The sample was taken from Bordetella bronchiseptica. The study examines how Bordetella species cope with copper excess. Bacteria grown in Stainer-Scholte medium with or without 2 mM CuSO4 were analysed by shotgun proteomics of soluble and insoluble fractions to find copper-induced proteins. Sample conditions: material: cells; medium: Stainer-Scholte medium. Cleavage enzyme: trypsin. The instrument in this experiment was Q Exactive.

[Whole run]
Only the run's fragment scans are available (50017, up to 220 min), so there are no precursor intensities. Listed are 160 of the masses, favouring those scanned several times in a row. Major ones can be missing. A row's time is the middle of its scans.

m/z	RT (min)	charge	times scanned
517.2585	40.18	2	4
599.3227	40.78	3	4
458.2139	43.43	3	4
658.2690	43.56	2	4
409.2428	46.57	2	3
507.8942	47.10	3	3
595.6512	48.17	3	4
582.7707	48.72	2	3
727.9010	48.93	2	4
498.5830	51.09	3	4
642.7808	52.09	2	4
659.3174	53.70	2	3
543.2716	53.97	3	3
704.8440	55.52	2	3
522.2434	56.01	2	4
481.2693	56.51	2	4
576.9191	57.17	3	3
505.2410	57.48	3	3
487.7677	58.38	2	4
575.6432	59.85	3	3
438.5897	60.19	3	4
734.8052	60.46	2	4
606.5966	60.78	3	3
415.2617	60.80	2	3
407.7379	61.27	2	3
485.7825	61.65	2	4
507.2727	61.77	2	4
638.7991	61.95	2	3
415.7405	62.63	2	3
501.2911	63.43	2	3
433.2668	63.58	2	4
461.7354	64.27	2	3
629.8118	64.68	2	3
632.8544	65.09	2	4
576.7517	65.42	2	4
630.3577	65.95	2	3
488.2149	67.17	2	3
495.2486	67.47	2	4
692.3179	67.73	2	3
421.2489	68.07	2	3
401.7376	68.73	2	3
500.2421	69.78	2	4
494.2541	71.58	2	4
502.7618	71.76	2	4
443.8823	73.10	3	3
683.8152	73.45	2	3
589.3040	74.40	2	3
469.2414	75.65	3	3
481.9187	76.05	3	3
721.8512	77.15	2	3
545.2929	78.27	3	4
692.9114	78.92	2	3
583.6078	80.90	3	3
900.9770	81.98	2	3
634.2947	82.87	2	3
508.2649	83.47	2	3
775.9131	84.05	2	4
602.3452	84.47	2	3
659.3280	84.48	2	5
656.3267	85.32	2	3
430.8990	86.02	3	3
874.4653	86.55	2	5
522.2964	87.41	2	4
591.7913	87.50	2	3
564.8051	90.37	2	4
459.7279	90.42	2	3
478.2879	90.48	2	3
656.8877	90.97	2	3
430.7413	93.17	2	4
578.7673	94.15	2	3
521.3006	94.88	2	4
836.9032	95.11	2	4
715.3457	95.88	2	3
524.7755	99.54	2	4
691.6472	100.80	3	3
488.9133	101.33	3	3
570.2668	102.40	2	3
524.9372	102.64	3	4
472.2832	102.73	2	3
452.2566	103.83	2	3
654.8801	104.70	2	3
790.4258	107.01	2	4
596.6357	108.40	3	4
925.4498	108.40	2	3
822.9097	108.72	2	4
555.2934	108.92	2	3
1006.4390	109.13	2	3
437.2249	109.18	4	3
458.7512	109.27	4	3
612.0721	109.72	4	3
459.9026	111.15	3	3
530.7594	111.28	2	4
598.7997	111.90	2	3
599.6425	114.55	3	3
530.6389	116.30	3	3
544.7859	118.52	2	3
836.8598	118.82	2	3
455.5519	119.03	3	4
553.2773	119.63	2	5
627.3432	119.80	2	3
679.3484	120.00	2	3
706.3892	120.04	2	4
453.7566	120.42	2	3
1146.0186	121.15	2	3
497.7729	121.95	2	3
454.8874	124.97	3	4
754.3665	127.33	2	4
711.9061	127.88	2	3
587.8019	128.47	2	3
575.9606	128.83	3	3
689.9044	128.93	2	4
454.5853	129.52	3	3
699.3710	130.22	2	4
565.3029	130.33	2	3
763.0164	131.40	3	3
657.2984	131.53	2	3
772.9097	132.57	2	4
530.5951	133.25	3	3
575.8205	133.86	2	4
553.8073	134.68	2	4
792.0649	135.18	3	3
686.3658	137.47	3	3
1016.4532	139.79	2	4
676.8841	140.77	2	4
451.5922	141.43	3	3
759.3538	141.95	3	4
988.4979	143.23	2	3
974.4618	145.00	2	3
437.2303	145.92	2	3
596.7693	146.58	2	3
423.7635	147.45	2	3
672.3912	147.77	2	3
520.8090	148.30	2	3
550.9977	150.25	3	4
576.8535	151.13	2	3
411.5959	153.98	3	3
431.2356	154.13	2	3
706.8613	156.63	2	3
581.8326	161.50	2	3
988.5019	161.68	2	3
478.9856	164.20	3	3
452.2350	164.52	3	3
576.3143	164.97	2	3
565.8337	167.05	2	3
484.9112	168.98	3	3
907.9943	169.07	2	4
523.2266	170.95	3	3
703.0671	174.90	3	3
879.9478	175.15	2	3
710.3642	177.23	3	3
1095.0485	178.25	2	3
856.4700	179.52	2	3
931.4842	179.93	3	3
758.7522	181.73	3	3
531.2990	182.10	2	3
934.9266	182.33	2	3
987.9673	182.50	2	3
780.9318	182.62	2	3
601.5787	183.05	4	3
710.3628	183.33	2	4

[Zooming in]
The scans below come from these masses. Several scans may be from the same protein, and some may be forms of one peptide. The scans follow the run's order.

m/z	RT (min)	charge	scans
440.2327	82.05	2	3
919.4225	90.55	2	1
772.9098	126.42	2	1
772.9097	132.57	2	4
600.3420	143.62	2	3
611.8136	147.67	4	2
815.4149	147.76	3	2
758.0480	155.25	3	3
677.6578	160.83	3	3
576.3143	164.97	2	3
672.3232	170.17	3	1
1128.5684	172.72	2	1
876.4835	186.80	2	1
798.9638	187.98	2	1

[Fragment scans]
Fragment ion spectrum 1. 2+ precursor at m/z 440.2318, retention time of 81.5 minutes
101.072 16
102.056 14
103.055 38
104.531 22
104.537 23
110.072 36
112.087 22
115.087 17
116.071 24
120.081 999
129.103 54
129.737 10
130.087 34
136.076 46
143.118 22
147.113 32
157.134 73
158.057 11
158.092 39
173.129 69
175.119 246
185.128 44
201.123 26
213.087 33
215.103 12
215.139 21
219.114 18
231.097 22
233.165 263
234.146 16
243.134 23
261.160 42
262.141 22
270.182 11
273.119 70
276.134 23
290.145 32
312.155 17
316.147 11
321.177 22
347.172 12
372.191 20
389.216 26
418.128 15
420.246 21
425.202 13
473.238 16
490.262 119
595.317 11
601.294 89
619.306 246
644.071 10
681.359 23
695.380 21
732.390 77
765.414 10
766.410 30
Identified fragments: y1 +R at 175.119, y2 +D at 290.145, y3 +V at 389.216, y4 +T at 490.262, y5 +E at 619.306, y6 +L at 732.390, b2 +FL at 261.160, y1-NH3 at 158.092, y2-NH3 at 273.119, y5-H2O at 601.294, b3-H2O at 372.191, b4-H2O at 473.238, a2 at 233.165, internal-TV-CO at 173.129, internal-TV at 201.123, internal-ET-H2O at 213.087, internal-VD at 215.103, internal-LE-CO at 215.139, internal-ET at 231.097, internal-LE at 243.134, E immonium at 102.056, R-NH3 immonium at 112.087, F immonium at 120.081
Putative peptide: FLETVDR
Certainty: 0.99
Source protein: Diaminobutyrate--2-oxoglutarate transaminase (ectB, Q7WHI8)

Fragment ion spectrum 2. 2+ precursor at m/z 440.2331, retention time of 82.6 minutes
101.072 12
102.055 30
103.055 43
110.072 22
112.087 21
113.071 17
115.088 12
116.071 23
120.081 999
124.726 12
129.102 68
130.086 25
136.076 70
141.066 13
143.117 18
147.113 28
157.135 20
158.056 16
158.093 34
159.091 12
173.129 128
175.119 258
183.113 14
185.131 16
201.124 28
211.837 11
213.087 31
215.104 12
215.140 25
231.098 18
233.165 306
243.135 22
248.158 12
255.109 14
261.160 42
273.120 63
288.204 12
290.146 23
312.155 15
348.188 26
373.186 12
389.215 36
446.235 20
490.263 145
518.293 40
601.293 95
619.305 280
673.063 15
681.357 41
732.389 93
The same precursor as scan 1. Recurring here: scan 1's b2, y1, y2, y3, y4, y5 and y6.
Identified fragments: y1 +R at 175.119, y2 +D at 290.146, y3 +V at 389.215, y4 +T at 490.263, y5 +E at 619.305, y6 +L at 732.389, b2 +FL at 261.160, y1-NH3 at 158.093, y2-NH3 at 273.120, y5-H2O at 601.293, a2 at 233.165, internal-TV-CO at 173.129, internal-TV-H2O at 183.113, internal-TV at 201.124, internal-ET-H2O at 213.087, internal-VD at 215.104, internal-LE-CO at 215.140, internal-ET at 231.098, internal-LE at 243.135, E immonium at 102.055, R-NH3 immonium at 112.087, F immonium at 120.081
Putative peptide: FLETVDR
Certainty: 0.99
Source protein: Diaminobutyrate--2-oxoglutarate transaminase (ectB, Q7WHI8)

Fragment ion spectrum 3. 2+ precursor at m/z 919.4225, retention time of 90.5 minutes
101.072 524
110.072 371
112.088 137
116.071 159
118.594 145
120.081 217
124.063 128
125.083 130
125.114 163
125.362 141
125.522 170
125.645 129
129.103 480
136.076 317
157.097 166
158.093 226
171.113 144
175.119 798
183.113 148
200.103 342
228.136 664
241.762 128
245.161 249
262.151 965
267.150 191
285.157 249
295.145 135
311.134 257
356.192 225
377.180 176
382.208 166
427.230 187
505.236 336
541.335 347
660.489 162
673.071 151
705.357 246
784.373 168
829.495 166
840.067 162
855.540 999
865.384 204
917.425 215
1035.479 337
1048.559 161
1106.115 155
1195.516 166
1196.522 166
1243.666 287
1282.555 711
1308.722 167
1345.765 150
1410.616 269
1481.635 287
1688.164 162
Identified fragments: y1 +R at 175.119, y2 +S at 262.151, y3 +D at 377.180, y4 +Q at 505.236, y6 +TV at 705.357, y7 +C[Carbamidomethyl] at 865.384, y9 +GL at 1035.479, y10 +C[Carbamidomethyl] at 1195.516, y11 +S at 1282.555, y12 +Q at 1410.616, y13 +A at 1481.635, b3 +AGV at 228.136, b4 +Q at 356.192, b5 +A at 427.230, y1-NH3 at 158.093, a2 at 101.072, internal-GV-CO at 129.103, internal-GV at 157.097, internal-GL at 171.113, internal-QA at 200.103, internal-GVQ at 285.157, R-NH3 immonium at 112.088, y10 13C at 1196.522
Putative peptide: AGVQAQSC[Carbamidomethyl]GLC[Carbamidomethyl]TVQDSR via the M+1 peak
Certainty: 0.99
Source protein: Purine nucleoside phosphorylase (L490_3417, A0ABR4RDW7)

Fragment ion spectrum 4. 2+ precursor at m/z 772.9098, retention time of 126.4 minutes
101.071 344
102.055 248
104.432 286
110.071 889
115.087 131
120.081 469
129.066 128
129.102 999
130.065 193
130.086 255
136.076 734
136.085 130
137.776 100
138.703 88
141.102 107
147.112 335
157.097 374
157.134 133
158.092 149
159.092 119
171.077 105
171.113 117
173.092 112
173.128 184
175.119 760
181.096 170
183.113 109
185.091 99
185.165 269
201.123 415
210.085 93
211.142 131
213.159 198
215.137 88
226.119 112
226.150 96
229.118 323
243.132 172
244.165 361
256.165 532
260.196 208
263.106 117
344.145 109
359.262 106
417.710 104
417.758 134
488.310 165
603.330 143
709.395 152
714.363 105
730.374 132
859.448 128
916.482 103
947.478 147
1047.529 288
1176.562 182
Identified fragments: y1 +K at 147.112, y2 +L at 260.196, y3 +V at 359.262, y4 +E at 488.310, y5 +D at 603.330, y8 +GAQ at 859.448, y10 +TS at 1047.529, y11 +E at 1176.562, b2 +GV at 157.097, b3 +V at 256.165, y1-NH3 at 130.086, y6-NH3 at 714.363, a2 at 129.102, internal-DEV at 344.145, Q immonium at 101.071, E immonium at 102.055
Putative peptide: GVVIETSGAQDEVLK
Certainty: 0.99
Source protein: Diaminobutyrate--2-oxoglutarate transaminase (ectB, Q7WHI8)

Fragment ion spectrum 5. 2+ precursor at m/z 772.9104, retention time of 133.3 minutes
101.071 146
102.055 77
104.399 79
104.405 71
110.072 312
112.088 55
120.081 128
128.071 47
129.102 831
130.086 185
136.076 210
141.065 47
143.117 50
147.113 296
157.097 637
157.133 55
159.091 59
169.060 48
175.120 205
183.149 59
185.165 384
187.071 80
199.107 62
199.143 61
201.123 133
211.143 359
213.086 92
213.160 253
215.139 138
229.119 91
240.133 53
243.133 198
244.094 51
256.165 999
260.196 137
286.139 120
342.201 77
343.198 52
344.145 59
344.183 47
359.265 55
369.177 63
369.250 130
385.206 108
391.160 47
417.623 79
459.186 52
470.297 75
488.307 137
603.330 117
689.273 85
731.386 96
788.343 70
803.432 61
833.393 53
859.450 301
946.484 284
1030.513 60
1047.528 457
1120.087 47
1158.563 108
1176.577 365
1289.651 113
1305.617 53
The same precursor as scan 4, but 7 min later. The peaks in common include that scan's y1, y2, y3, y4, y5, y8, y10 and y11.
Identified fragments: y1 +K at 147.113, y2 +L at 260.196, y3 +V at 359.265, y4 +E at 488.307, y5 +D at 603.330, y6 +Q at 731.386, y8 +GA at 859.450, y9 +S at 946.484, y10 +T at 1047.528, y11 +E at 1176.577, y12 +I at 1289.651, b2 +GV at 157.097, b3 +V at 256.165, b4 +I at 369.250, y1-NH3 at 130.086, y4-H2O at 470.297, y10-NH3 at 1030.513, y11-H2O at 1158.563, a2 at 129.102, internal-VI-CO at 185.165, internal-VV at 199.143, internal-EV-CO at 201.123, internal-VI at 213.160, internal-IE-CO at 215.139, internal-EV at 229.119, internal-IE at 243.133, internal-QD at 244.094, internal-VIE at 342.201, internal-DEV at 344.145, internal-IET at 344.183, Q immonium at 101.071, E immonium at 102.055
Putative peptide: GVVIETSGAQDEVLK
Certainty: 0.99
Source protein: Diaminobutyrate--2-oxoglutarate transaminase (ectB, Q7WHI8)

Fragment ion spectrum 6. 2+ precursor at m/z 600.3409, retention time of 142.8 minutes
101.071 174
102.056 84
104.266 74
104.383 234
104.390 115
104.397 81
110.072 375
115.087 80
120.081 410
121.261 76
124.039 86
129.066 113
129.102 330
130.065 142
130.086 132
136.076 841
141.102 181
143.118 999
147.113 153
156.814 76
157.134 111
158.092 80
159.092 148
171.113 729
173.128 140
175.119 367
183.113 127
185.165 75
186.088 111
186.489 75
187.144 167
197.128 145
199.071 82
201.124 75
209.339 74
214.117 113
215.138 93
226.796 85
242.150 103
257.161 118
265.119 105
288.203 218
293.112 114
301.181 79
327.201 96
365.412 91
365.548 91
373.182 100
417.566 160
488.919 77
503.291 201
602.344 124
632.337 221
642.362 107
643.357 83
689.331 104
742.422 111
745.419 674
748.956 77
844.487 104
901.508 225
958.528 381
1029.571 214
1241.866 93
Identified fragments: y1 +R at 175.119, y2 +L at 288.203, y4 +NT at 503.291, y5 +E at 632.337, y6 +L at 745.419, y7 +V at 844.487, y8 +G at 901.508, y9 +G at 958.528, y10 +A at 1029.571, b2 +GL at 171.113, b3 +A at 242.150, y1-NH3 at 158.092, a2 at 143.118, internal-AGG at 186.088, internal-GGV at 214.117, internal-GGVL at 327.201, E immonium at 102.056
Putative peptide: GLAGGVLENTLR
Certainty: 0.99
Source protein: Purine nucleoside phosphorylase (L490_3417, A0ABR4RDW7)

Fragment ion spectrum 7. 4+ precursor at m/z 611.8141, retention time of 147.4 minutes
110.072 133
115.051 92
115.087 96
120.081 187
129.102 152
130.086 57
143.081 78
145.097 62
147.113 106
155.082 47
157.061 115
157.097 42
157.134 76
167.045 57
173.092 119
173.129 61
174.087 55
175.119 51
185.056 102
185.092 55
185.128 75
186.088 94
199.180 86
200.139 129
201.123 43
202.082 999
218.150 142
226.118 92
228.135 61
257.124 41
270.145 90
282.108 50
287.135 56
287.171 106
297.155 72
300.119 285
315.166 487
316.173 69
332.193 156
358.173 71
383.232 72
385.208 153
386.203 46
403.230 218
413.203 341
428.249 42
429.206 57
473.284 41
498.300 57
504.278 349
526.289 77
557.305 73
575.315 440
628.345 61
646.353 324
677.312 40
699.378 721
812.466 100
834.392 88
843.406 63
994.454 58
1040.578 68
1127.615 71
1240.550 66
Identified fragments: y1 +K at 147.113, y2 +A at 218.150, y3 +N at 332.193, y4 +A at 403.230, y5 +T at 504.278, y6 +A at 575.315, y7 +A at 646.353, b2 +SN at 202.082, b3 +I at 315.166, b4 +I at 428.249, b17^2+ at 843.406, y1-H2O at 129.102, y1-NH3 at 130.086, y2-H2O at 200.139, y2-NH3 at 201.123, y4-NH3 at 386.203, y6-H2O at 557.305, y7-H2O at 628.345, b2-NH3 at 185.056, b3-H2O at 297.155, b17-H2O^2+ at 834.392, a2 at 174.087, a3 at 287.171, internal-GG at 115.051, internal-AA-CO at 115.087, internal-AA at 143.081, internal-AT-CO at 145.097, internal-AT-H2O at 155.082, internal-GV at 157.097, internal-LA-CO at 157.134, internal-AT at 173.092, internal-LA at 185.128, internal-AN at 186.088, internal-NI at 228.135, internal-ANA at 257.124, internal-TAN at 287.135, internal-ATAN at 358.173, H immonium at 110.072, F immonium at 120.081
Putative peptide: SNIISFTHGFHGVSGGSLAATANAK
Certainty: 0.90
Source protein: Diaminobutyrate--2-oxoglutarate transaminase (ectB, Q7WHI8)

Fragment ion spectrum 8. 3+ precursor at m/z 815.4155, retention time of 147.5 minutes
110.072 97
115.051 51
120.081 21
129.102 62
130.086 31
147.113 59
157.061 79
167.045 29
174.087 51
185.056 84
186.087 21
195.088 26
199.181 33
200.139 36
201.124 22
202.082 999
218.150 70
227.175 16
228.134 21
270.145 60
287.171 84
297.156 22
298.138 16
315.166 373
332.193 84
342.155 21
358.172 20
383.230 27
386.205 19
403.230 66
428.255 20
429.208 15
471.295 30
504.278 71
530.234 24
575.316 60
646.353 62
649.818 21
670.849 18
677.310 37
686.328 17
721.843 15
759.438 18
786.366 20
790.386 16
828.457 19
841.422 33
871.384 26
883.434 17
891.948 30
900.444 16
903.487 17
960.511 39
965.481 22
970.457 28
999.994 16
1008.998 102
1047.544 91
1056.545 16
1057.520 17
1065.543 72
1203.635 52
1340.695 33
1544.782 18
Same neutral mass as scan 7, in a different charge state and at about the same time. Recurring here: that scan's b4, y1, y2, y3, y4, y5, y6 and y7.
Identified fragments: y1 +K at 147.113, y2 +A at 218.150, y3 +N at 332.193, y4 +A at 403.230, y5 +T at 504.278, y6 +A at 575.316, y7 +A at 646.353, y8 +L at 759.438, y10 +GS at 903.487, y11 +G at 960.511, y12 +S at 1047.544, y14 +GV at 1203.635, y15 +H at 1340.695, y15^2+ at 670.849, y17 +GF at 1544.782, y18^2+ +H at 841.422, y19^2+ +T at 891.948, y20^2+ +F at 965.481, y21^2+ +S at 1008.998, y22^2+ +I at 1065.543, b2 +SN at 202.082, b3 +I at 315.166, b4 +I at 428.255, b12^2+ at 649.818, y1-H2O at 129.102, y1-NH3 at 130.086, y2-H2O at 200.139, y2-NH3 at 201.124, y4-NH3 at 386.205, y9-H2O at 828.457, y21-H2O^2+ at 999.994, y22-H2O^2+ at 1056.545, b2-NH3 at 185.056, b3-H2O at 297.156, b3-NH3 at 298.138, b8-NH3 at 883.434, a2 at 174.087, a3 at 287.171, internal-GG at 115.051, internal-AN at 186.087, internal-HG at 195.088, internal-II-CO at 199.181, internal-II at 227.175, internal-NI at 228.134, internal-HGF at 342.155, internal-ATAN at 358.172, H immonium at 110.072, F immonium at 120.081
Putative peptide: SNIISFTHGFHGVSGGSLAATANAK
Certainty: 0.99
Source protein: Diaminobutyrate--2-oxoglutarate transaminase (ectB, Q7WHI8)

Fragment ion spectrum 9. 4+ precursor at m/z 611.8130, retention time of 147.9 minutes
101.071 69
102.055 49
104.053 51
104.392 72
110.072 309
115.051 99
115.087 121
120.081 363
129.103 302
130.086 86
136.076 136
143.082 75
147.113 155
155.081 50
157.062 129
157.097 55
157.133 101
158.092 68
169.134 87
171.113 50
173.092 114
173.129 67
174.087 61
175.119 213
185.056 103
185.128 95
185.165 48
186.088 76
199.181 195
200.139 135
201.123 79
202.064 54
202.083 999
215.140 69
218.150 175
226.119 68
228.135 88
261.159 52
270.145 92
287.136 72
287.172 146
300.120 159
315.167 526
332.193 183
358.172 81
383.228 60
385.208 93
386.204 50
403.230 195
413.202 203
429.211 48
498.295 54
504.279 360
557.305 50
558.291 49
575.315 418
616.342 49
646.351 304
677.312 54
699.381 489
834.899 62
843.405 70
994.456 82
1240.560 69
The same neutral mass as scan 8, in a different charge state and at about the same time. Shared peaks include that scan's b3, y1, y2, y3, y4, y5, y6 and y7.
Identified fragments: y1 +K at 147.113, y2 +A at 218.150, y3 +N at 332.193, y4 +A at 403.230, y5 +T at 504.279, y6 +A at 575.315, y7 +A at 646.351, b2 +SN at 202.083, b3 +I at 315.167, b17^2+ at 843.405, y1-H2O at 129.103, y1-NH3 at 130.086, y2-H2O at 200.139, y2-NH3 at 201.123, y4-NH3 at 386.204, y6-H2O at 557.305, y6-NH3 at 558.291, b2-NH3 at 185.056, b17-NH3^2+ at 834.899, a2 at 174.087, a3 at 287.172, internal-GG at 115.051, internal-AA-CO at 115.087, internal-AA at 143.082, internal-AT-H2O at 155.081, internal-GV at 157.097, internal-LA-CO at 157.133, internal-AN-CO at 158.092, internal-AT at 173.092, internal-LA at 185.128, internal-AN at 186.088, internal-NI at 228.135, internal-TAN at 287.136, internal-ATAN at 358.172, H immonium at 110.072, F immonium at 120.081
Putative peptide: SNIISFTHGFHGVSGGSLAATANAK
Certainty: 0.90
Source protein: Diaminobutyrate--2-oxoglutarate transaminase (ectB, Q7WHI8)

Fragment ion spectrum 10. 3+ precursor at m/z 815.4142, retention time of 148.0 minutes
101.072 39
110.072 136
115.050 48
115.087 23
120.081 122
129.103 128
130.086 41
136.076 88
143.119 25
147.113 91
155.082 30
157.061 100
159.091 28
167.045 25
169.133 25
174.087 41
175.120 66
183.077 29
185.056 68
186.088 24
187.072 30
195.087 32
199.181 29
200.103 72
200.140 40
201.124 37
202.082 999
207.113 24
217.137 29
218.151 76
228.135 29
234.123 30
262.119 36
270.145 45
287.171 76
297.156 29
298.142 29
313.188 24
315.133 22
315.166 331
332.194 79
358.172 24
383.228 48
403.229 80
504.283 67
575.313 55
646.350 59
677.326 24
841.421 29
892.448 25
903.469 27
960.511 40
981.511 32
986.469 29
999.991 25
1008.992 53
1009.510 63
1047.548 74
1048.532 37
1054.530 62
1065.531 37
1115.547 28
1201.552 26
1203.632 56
Same neutral mass as scan 9, in a different charge state and at about the same time. The peaks in common include that scan's b3, y1, y2, y3, y4, y5, y6 and y7.
Identified fragments: y1 +K at 147.113, y2 +A at 218.151, y3 +N at 332.194, y4 +A at 403.229, y5 +T at 504.283, y6 +A at 575.313, y7 +A at 646.350, y11 at 960.511, y12 +S at 1047.548, y14 +GV at 1203.632, y18^2+ at 841.421, y21^2+ +SFT at 1008.992, y22^2+ +I at 1065.531, b2 +SN at 202.082, b3 +I at 315.166, y1-H2O at 129.103, y1-NH3 at 130.086, y2-H2O at 200.140, y2-NH3 at 201.124, y21-H2O^2+ at 999.991, b2-NH3 at 185.056, b3-H2O at 297.156, b3-NH3 at 298.142, b22-NH3^2+ at 1048.532, a2 at 174.087, a3 at 287.171, internal-GG at 115.050, internal-AN at 186.088, internal-HG at 195.087, internal-NI at 228.135, internal-ATAN at 358.172, H immonium at 110.072, F immonium at 120.081
Putative peptide: SNIISFTHGFHGVSGGSLAATANAK
Certainty: 0.99
Source protein: Diaminobutyrate--2-oxoglutarate transaminase (ectB, Q7WHI8)

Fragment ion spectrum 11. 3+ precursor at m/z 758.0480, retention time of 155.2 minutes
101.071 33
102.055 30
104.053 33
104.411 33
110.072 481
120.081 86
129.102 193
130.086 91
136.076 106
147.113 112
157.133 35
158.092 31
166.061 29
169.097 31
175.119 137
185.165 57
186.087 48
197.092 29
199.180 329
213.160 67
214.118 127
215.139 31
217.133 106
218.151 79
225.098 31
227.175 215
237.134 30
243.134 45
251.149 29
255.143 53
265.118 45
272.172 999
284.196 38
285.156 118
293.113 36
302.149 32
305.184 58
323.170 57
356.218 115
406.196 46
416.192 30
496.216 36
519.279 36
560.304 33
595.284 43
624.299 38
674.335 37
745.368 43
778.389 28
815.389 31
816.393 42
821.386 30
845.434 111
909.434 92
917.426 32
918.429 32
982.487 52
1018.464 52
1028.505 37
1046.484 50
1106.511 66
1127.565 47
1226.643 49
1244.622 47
Identified fragments: y1 +K at 147.113, y2 +A at 218.151, y3 +S at 305.184, y6 +M[Oxidation]AT at 624.299, y9 +GLD at 909.434, y10 +H at 1046.484, y12 +VV at 1244.622, b2 +LL at 227.175, b3 +E at 356.218, b4 +Y at 519.279, b9 at 1028.505, b10 +V at 1127.565, b11 +V at 1226.643, y1-H2O at 129.102, y1-NH3 at 130.086, y6-CH4SO at 560.304, y9-CH4SO at 845.434, a2 at 199.180, internal-LEY at 406.196, E immonium at 102.055, M immonium at 104.053, H immonium at 110.072, Y immonium at 136.076
Putative peptide: LLEYLHSDGVVHGLDM[Oxidation]ATSAK
Certainty: 0.99
Source protein: Diaminobutyrate--2-oxoglutarate transaminase (ectB, Q7WHI8)
Likely interfering peptide: VNAMVYGGHVLLTGDAPTEEAK, charge 3, m/z 758.05; its peaks: b2 at 214.118, b3 at 285.156, b4 at 416.192, y6 at 674.335, y7 at 745.368, y9 at 917.426, y10 at 1018.464

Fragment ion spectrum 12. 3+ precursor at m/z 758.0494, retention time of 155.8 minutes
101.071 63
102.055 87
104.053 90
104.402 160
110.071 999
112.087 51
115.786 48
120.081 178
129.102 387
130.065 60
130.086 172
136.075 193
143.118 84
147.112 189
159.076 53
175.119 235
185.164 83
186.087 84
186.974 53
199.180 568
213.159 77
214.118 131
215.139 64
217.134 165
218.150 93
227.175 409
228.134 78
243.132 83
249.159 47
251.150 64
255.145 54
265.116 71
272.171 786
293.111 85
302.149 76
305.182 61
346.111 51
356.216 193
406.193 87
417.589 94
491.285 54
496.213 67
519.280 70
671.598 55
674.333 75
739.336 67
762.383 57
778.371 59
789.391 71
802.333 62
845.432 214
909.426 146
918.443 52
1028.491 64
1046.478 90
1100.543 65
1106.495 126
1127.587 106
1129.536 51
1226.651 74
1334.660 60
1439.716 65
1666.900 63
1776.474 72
Same precursor as scan 11. Shared peaks include scan 11's b9, b10, b11, y1, y2, y3, y9 and y10.
Identified fragments: y1 +K at 147.112, y2 +A at 218.150, y3 +S at 305.182, y7 at 739.336, y9 +GL at 909.426, y10 +H at 1046.478, b2 +LL at 227.175, b3 +E at 356.216, b4 +Y at 519.280, b9 at 1028.491, b10 +V at 1127.587, b11 +V at 1226.651, y1-H2O at 129.102, y1-NH3 at 130.086, y9-CH4SO at 845.432, y15-CH4SO at 1439.716, a2 at 199.180, a4 at 491.285, internal-SA at 159.076, internal-LE-CO at 215.139, internal-LE at 243.132, internal-LH at 251.150, internal-EY-CO at 265.116, internal-EY at 293.111, internal-LEY at 406.193, E immonium at 102.055, M immonium at 104.053, H immonium at 110.071, Y immonium at 136.075
Putative peptide: LLEYLHSDGVVHGLDM[Oxidation]ATSAK
Certainty: 0.99
Source protein: Diaminobutyrate--2-oxoglutarate transaminase (ectB, Q7WHI8)

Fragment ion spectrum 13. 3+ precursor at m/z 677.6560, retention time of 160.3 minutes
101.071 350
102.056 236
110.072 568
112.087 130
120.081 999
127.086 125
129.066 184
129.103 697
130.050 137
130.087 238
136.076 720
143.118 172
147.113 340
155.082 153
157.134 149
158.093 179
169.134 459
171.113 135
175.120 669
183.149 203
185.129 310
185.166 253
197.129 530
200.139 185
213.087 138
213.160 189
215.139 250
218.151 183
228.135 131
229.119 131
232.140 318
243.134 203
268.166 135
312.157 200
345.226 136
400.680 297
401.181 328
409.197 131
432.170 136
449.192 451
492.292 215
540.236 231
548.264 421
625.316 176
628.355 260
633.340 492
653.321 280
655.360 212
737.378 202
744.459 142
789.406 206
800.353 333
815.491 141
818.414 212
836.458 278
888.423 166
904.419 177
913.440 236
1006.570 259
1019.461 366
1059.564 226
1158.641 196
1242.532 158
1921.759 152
Identified fragments: y1 +R at 175.120, y2 +G at 232.140, y4 +GC[Carbamidomethyl] at 449.192, y5 +V at 548.264, y7 +IQ at 789.406, y8 +D at 904.419, y9 +D at 1019.461, b3 +RHD at 409.197, b4 +M at 540.236, b5 +L at 653.321, b6 +M[Oxidation] at 800.353, b6^2+ at 400.680, b7 +I at 913.440, y1-NH3 at 158.093, y4-NH3 at 432.170, Q immonium at 101.071, H immonium at 110.072, R-NH3 immonium at 112.087
Putative peptide: RHDMLM[Oxidation]IVDDIQVGC[Carbamidomethyl]GR
Certainty: 0.99
Source protein: Diaminobutyrate--2-oxoglutarate transaminase (ectB, Q7WHI8)

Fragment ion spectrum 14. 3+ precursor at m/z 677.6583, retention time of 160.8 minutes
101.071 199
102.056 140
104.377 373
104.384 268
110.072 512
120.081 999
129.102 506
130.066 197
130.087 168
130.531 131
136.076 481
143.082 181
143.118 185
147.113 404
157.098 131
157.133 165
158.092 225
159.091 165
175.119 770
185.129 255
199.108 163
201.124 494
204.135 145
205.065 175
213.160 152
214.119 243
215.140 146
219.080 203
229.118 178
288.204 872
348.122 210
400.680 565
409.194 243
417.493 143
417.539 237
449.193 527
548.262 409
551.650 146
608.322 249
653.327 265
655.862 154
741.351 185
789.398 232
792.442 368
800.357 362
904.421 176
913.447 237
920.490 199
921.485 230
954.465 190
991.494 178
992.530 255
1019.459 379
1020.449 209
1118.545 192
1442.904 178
Same precursor as scan 13. Shared peaks include scan 13's b6^2+, b7, y1, y4, y5, y7, y8 and y9.
Identified fragments: y1 +R at 175.119, y4 +GC[Carbamidomethyl]G at 449.193, y5 +V at 548.262, y7 +IQ at 789.398, y8 +D at 904.421, y9 +D at 1019.459, y10 +V at 1118.545, b3 +RHD at 409.194, b5 +ML at 653.327, b6 +M[Oxidation] at 800.357, b6^2+ at 400.680, b7 +I at 913.447, y1-NH3 at 158.092, Q immonium at 101.071, H immonium at 110.072
Putative peptide: RHDMLM[Oxidation]IVDDIQVGC[Carbamidomethyl]GR
Certainty: 0.85
Close rivals: RHDM[Oxidation]LMIVDDIQVGC[Carbamidomethyl]GR (0.15)
Source protein: Diaminobutyrate--2-oxoglutarate transaminase (ectB, Q7WHI8)

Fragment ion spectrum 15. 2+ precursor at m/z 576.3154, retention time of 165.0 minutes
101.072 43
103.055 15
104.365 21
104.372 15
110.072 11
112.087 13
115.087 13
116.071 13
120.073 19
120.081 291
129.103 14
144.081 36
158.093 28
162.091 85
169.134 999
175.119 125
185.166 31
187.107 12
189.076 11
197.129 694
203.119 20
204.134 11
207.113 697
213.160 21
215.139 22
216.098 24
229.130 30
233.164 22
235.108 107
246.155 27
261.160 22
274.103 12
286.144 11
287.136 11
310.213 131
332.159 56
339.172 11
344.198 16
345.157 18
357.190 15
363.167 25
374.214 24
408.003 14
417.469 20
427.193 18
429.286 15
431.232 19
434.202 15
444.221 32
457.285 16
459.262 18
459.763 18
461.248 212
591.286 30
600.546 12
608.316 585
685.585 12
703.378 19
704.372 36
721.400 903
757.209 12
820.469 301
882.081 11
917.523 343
Identified fragments: y1 +R at 175.119, y2 +A at 246.155, y3 +Q at 374.214, y4 +S at 461.248, y5 +F at 608.316, y6 +I at 721.400, y7 +V at 820.469, y8 +P at 917.523, y8^2+ at 459.262, b2 +SF at 235.108, b3 +P at 332.159, b4 +V at 431.232, y1-NH3 at 158.093, y2-NH3 at 229.130, y3-NH3 at 357.190, y4-NH3 at 444.221, y5-NH3 at 591.286, y6-NH3 at 704.372, a2 at 207.113, internal-PV-CO at 169.134, internal-VI-CO at 185.166, internal-PV at 197.129, internal-VI at 213.160, internal-SQ at 216.098, internal-IF-CO at 233.164, internal-IF at 261.160, internal-SQA at 287.136, internal-PVI at 310.213, internal-FPV at 344.198, internal-FSQ-H2O at 345.157, internal-FSQ at 363.167, internal-FSQA at 434.202, internal-FPVI at 457.285, Q immonium at 101.072, R-NH3 immonium at 112.087, F immonium at 120.081, y8^2+ 13C at 459.763
Putative peptide: SFPVIFSQAR
Certainty: 0.99
Source protein: Diaminobutyrate--2-oxoglutarate transaminase (ectB, Q7WHI8)

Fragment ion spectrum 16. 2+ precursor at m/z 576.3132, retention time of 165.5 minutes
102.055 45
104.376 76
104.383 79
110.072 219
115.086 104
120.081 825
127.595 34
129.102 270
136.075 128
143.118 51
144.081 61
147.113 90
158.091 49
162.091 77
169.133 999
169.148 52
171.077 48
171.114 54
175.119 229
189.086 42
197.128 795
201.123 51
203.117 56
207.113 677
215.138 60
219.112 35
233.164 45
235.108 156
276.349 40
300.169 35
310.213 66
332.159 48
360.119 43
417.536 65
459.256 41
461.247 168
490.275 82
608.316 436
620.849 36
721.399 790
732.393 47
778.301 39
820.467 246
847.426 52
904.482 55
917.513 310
The same precursor as scan 15. Shared peaks include that scan's b2, b3, y1, y4, y5, y6, y7 and y8.
Identified fragments: y1 +R at 175.119, y4 +SQA at 461.247, y5 +F at 608.316, y6 +I at 721.399, y7 +V at 820.467, y8 +P at 917.513, b2 +SF at 235.108, b3 +P at 332.159, y1-NH3 at 158.091, a2 at 207.113, internal-PV-CO at 169.133, internal-PV at 197.128, internal-PVI at 310.213, F immonium at 120.081
Putative peptide: SFPVIFSQAR
Certainty: 0.99
Source protein: Diaminobutyrate--2-oxoglutarate transaminase (ectB, Q7WHI8)

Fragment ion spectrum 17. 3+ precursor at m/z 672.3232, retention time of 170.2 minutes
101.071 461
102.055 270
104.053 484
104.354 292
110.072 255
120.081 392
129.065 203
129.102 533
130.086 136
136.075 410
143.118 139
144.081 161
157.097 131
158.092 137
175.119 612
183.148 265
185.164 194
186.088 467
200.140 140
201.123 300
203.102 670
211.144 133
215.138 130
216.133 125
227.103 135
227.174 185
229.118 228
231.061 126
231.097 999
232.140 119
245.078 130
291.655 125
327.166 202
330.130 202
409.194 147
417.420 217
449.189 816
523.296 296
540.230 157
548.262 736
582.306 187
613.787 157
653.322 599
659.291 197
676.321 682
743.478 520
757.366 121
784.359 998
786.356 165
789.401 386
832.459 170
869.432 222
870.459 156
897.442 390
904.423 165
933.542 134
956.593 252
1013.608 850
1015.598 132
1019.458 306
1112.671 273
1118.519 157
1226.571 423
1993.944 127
Compared with scan 13, the neutral mass is about 16.00 Da lighter. Shared peaks include scan 13's b5, y1, y2, y4, y5, y7, y8 and y9. Shifted by that mass: that scan's b6 to 784.359, b7 to 897.442.
Identified fragments: y1 +R at 175.119, y2 +G at 232.140, y4 +GC[Carbamidomethyl] at 449.189, y5 +V at 548.262, y6 +Q at 676.321, y7 +I at 789.401, y8 +D at 904.423, y9 +D at 1019.458, y10 +V at 1118.519, b3 +RHD at 409.194, b4 +M at 540.230, b5 +L at 653.322, b5^2+ at 327.166, b6 +M at 784.359, b7 +I at 897.442, b10 +VDD at 1226.571, b10^2+ at 613.787, y1-NH3 at 158.092, y6-NH3 at 659.291, internal-VG-CO at 129.102, internal-VG at 157.097, internal-DI-CO at 201.123, internal-DI at 229.118, internal-DD at 231.061, internal-VDD at 330.130, Q immonium at 101.071, M immonium at 104.053, H immonium at 110.072
Putative peptide: RHDMLMIVDDIQVGC[Carbamidomethyl]GR
Certainty: 0.99
Source protein: Diaminobutyrate--2-oxoglutarate transaminase (ectB, Q7WHI8)

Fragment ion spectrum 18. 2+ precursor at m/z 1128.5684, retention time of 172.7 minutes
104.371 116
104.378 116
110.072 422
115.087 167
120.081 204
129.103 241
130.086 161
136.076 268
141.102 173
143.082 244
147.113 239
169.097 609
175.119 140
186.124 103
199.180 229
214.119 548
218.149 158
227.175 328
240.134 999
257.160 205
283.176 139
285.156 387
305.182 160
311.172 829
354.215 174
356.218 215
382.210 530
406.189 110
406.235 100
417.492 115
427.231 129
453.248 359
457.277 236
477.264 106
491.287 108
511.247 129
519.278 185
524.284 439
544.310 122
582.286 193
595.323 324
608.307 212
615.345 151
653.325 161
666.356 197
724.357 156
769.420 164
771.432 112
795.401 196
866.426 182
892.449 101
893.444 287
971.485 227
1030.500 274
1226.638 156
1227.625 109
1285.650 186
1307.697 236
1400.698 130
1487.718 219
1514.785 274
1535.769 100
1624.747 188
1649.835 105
Compared with scan 11, the neutral mass is about 16.00 Da lighter. Recurring here: that scan's b2, b3, b4, b11, y1, y2 and y3. Moved by the same mass: that scan's y6 to 608.307, y9 to 893.444, y10 to 1030.500.
Identified fragments: y1 +K at 147.113, y2 +A at 218.149, y3 +S at 305.182, y4 +T at 406.235, y5 +A at 477.264, y6 +M at 608.307, y9 +GLD at 893.444, y10 +H at 1030.500, y13 +GVV at 1285.650, y14 +D at 1400.698, y15 +S at 1487.718, b2 +LL at 227.175, b3 +E at 356.218, b4 +Y at 519.278, b6 +LH at 769.420, b8 +SD at 971.485, b11 +GVV at 1226.638, y1-H2O at 129.103, y1-NH3 at 130.086, a2 at 199.180, a4 at 491.287, H immonium at 110.072, Y immonium at 136.076
Putative peptide: LLEYLHSDGVVHGLDMATSAK
Certainty: 0.99
Source protein: Diaminobutyrate--2-oxoglutarate transaminase (ectB, Q7WHI8)

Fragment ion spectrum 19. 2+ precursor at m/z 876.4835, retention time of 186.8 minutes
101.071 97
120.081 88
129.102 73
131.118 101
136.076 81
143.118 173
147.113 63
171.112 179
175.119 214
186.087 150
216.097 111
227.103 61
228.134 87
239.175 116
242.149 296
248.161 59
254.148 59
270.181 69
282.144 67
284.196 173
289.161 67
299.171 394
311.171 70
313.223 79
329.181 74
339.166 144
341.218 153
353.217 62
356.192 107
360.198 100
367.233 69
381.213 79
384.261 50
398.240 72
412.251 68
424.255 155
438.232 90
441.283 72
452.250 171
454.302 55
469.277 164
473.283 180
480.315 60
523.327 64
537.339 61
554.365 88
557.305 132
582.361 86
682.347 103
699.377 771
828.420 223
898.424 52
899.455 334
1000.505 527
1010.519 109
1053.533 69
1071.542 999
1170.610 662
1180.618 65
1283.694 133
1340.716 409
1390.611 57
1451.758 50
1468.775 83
Identified fragments: y1 +R at 175.119, y2 +N at 289.161, y3 +A at 360.198, y4 +L at 473.283, y6 +PE at 699.377, y7 +E at 828.420, y8 +A at 899.455, y9 +T at 1000.505, y10 +A at 1071.542, y11 +V at 1170.610, y12 +L at 1283.694, y13 +G at 1340.716, y14 +Q at 1468.775, b2 +GL at 171.112, b3 +I at 284.196, b4 +Q at 412.251, b5 +G at 469.277, b6 +L at 582.361, y6-NH3 at 682.347, y10-H2O at 1053.533, y14-NH3 at 1451.758, b5-NH3 at 452.250, a2 at 143.118, a4 at 384.261, a5 at 441.283, a6 at 554.365, internal-QG at 186.087, internal-EP at 227.103, internal-IQ at 242.149, internal-GLV at 270.181, internal-IQG at 299.171, internal-GLVA at 341.218, internal-QGLV at 398.240, Q immonium at 101.071
Putative peptide: GLIQGLVATAEPELANR
Certainty: 0.99
Source protein: Diaminobutyrate--2-oxoglutarate transaminase (ectB, Q7WHI8)

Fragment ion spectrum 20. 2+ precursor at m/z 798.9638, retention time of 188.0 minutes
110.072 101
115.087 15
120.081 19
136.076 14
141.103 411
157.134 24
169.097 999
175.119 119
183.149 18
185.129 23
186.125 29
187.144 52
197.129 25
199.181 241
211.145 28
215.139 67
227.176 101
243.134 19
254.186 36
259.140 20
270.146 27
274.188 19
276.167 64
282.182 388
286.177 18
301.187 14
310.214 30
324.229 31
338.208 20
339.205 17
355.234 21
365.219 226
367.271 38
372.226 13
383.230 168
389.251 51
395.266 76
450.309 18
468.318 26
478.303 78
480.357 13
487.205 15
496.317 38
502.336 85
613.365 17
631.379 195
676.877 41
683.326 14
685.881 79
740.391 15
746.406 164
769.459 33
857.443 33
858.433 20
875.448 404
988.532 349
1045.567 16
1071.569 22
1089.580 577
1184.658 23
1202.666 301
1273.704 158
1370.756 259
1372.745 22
Identified fragments: y1 +R at 175.119, y2 +T at 276.167, y3 +L at 389.251, y4 +L at 502.336, y5 +E at 631.379, y6 +D at 746.406, y7 +E at 875.448, y8 +I at 988.532, y9 +T at 1089.580, y10 +L at 1202.666, y11 +A at 1273.704, y12 +P at 1370.756, y12^2+ at 685.881, b2 +LL at 227.176, b3 +P at 324.229, b4 +A at 395.266, y2-NH3 at 259.140, y3-NH3 at 372.226, y5-H2O at 613.365, y7-H2O at 857.443, y9-H2O at 1071.569, y10-H2O at 1184.658, y12-H2O^2+ at 676.877, a2 at 199.181, a4 at 367.271, internal-PA-CO at 141.103, internal-AL-CO at 157.134, internal-PA at 169.097, internal-LP-CO at 183.149, internal-AL at 185.129, internal-LT-CO at 187.144, internal-LT-H2O at 197.129, internal-LP at 211.145, internal-LT at 215.139, internal-IE at 243.134, internal-LPA at 282.182, internal-ALT at 286.177, internal-PALT at 383.230, internal-IEDE at 487.205, internal-PALTI at 496.317
Putative peptide: LLPALTIEDELLTR
Certainty: 0.99
Source protein: Diaminobutyrate--2-oxoglutarate transaminase (ectB, Q7WHI8)

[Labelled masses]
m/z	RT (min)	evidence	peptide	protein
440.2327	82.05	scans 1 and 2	FLETVDR	ectB
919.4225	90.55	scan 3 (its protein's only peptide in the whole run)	AGVQAQSC[Carbamidomethyl]GLC[Carbamidomethyl]TVQDSR via the M+1 peak	Purine nucleoside phosphorylase (A0ABR4RDW7) (rests on one peptide)
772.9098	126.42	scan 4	GVVIETSGAQDEVLK	ectB
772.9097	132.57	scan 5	GVVIETSGAQDEVLK	ectB
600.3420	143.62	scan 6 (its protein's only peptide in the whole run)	GLAGGVLENTLR	Purine nucleoside phosphorylase (A0ABR4RDW7) (rests on one peptide)
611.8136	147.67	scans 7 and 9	SNIISFTHGFHGVSGGSLAATANAK	ectB
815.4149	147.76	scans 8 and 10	SNIISFTHGFHGVSGGSLAATANAK	ectB
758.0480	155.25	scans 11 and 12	LLEYLHSDGVVHGLDM[Oxidation]ATSAK	ectB
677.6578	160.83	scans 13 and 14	RHDMLM[Oxidation]IVDDIQVGC[Carbamidomethyl]GR	ectB
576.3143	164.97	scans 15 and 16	SFPVIFSQAR	ectB
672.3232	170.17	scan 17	RHDMLMIVDDIQVGC[Carbamidomethyl]GR	ectB
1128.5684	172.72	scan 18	LLEYLHSDGVVHGLDMATSAK	ectB
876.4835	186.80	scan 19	GLIQGLVATAEPELANR	ectB
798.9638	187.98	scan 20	LLPALTIEDELLTR	ectB

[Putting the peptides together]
- Scans 1, 2, 4, 5, 7, 8, 9, 10, 11, 12, 13, 14, 15, 16, 17, 18, 19 and 20: 8 peptides of Diaminobutyrate--2-oxoglutarate transaminase (ectB, Q7WHI8). These scans cover residues 19-28, 63-83, 86-92, 129-153, 229-245, 352-368 and 377-405 of its 435 residues.
- Scans 3 and 6: 2 peptides of Purine nucleoside phosphorylase (L490_3417, A0ABR4RDW7). These scans cover residues 131-142 and 213-229 of its 251 residues.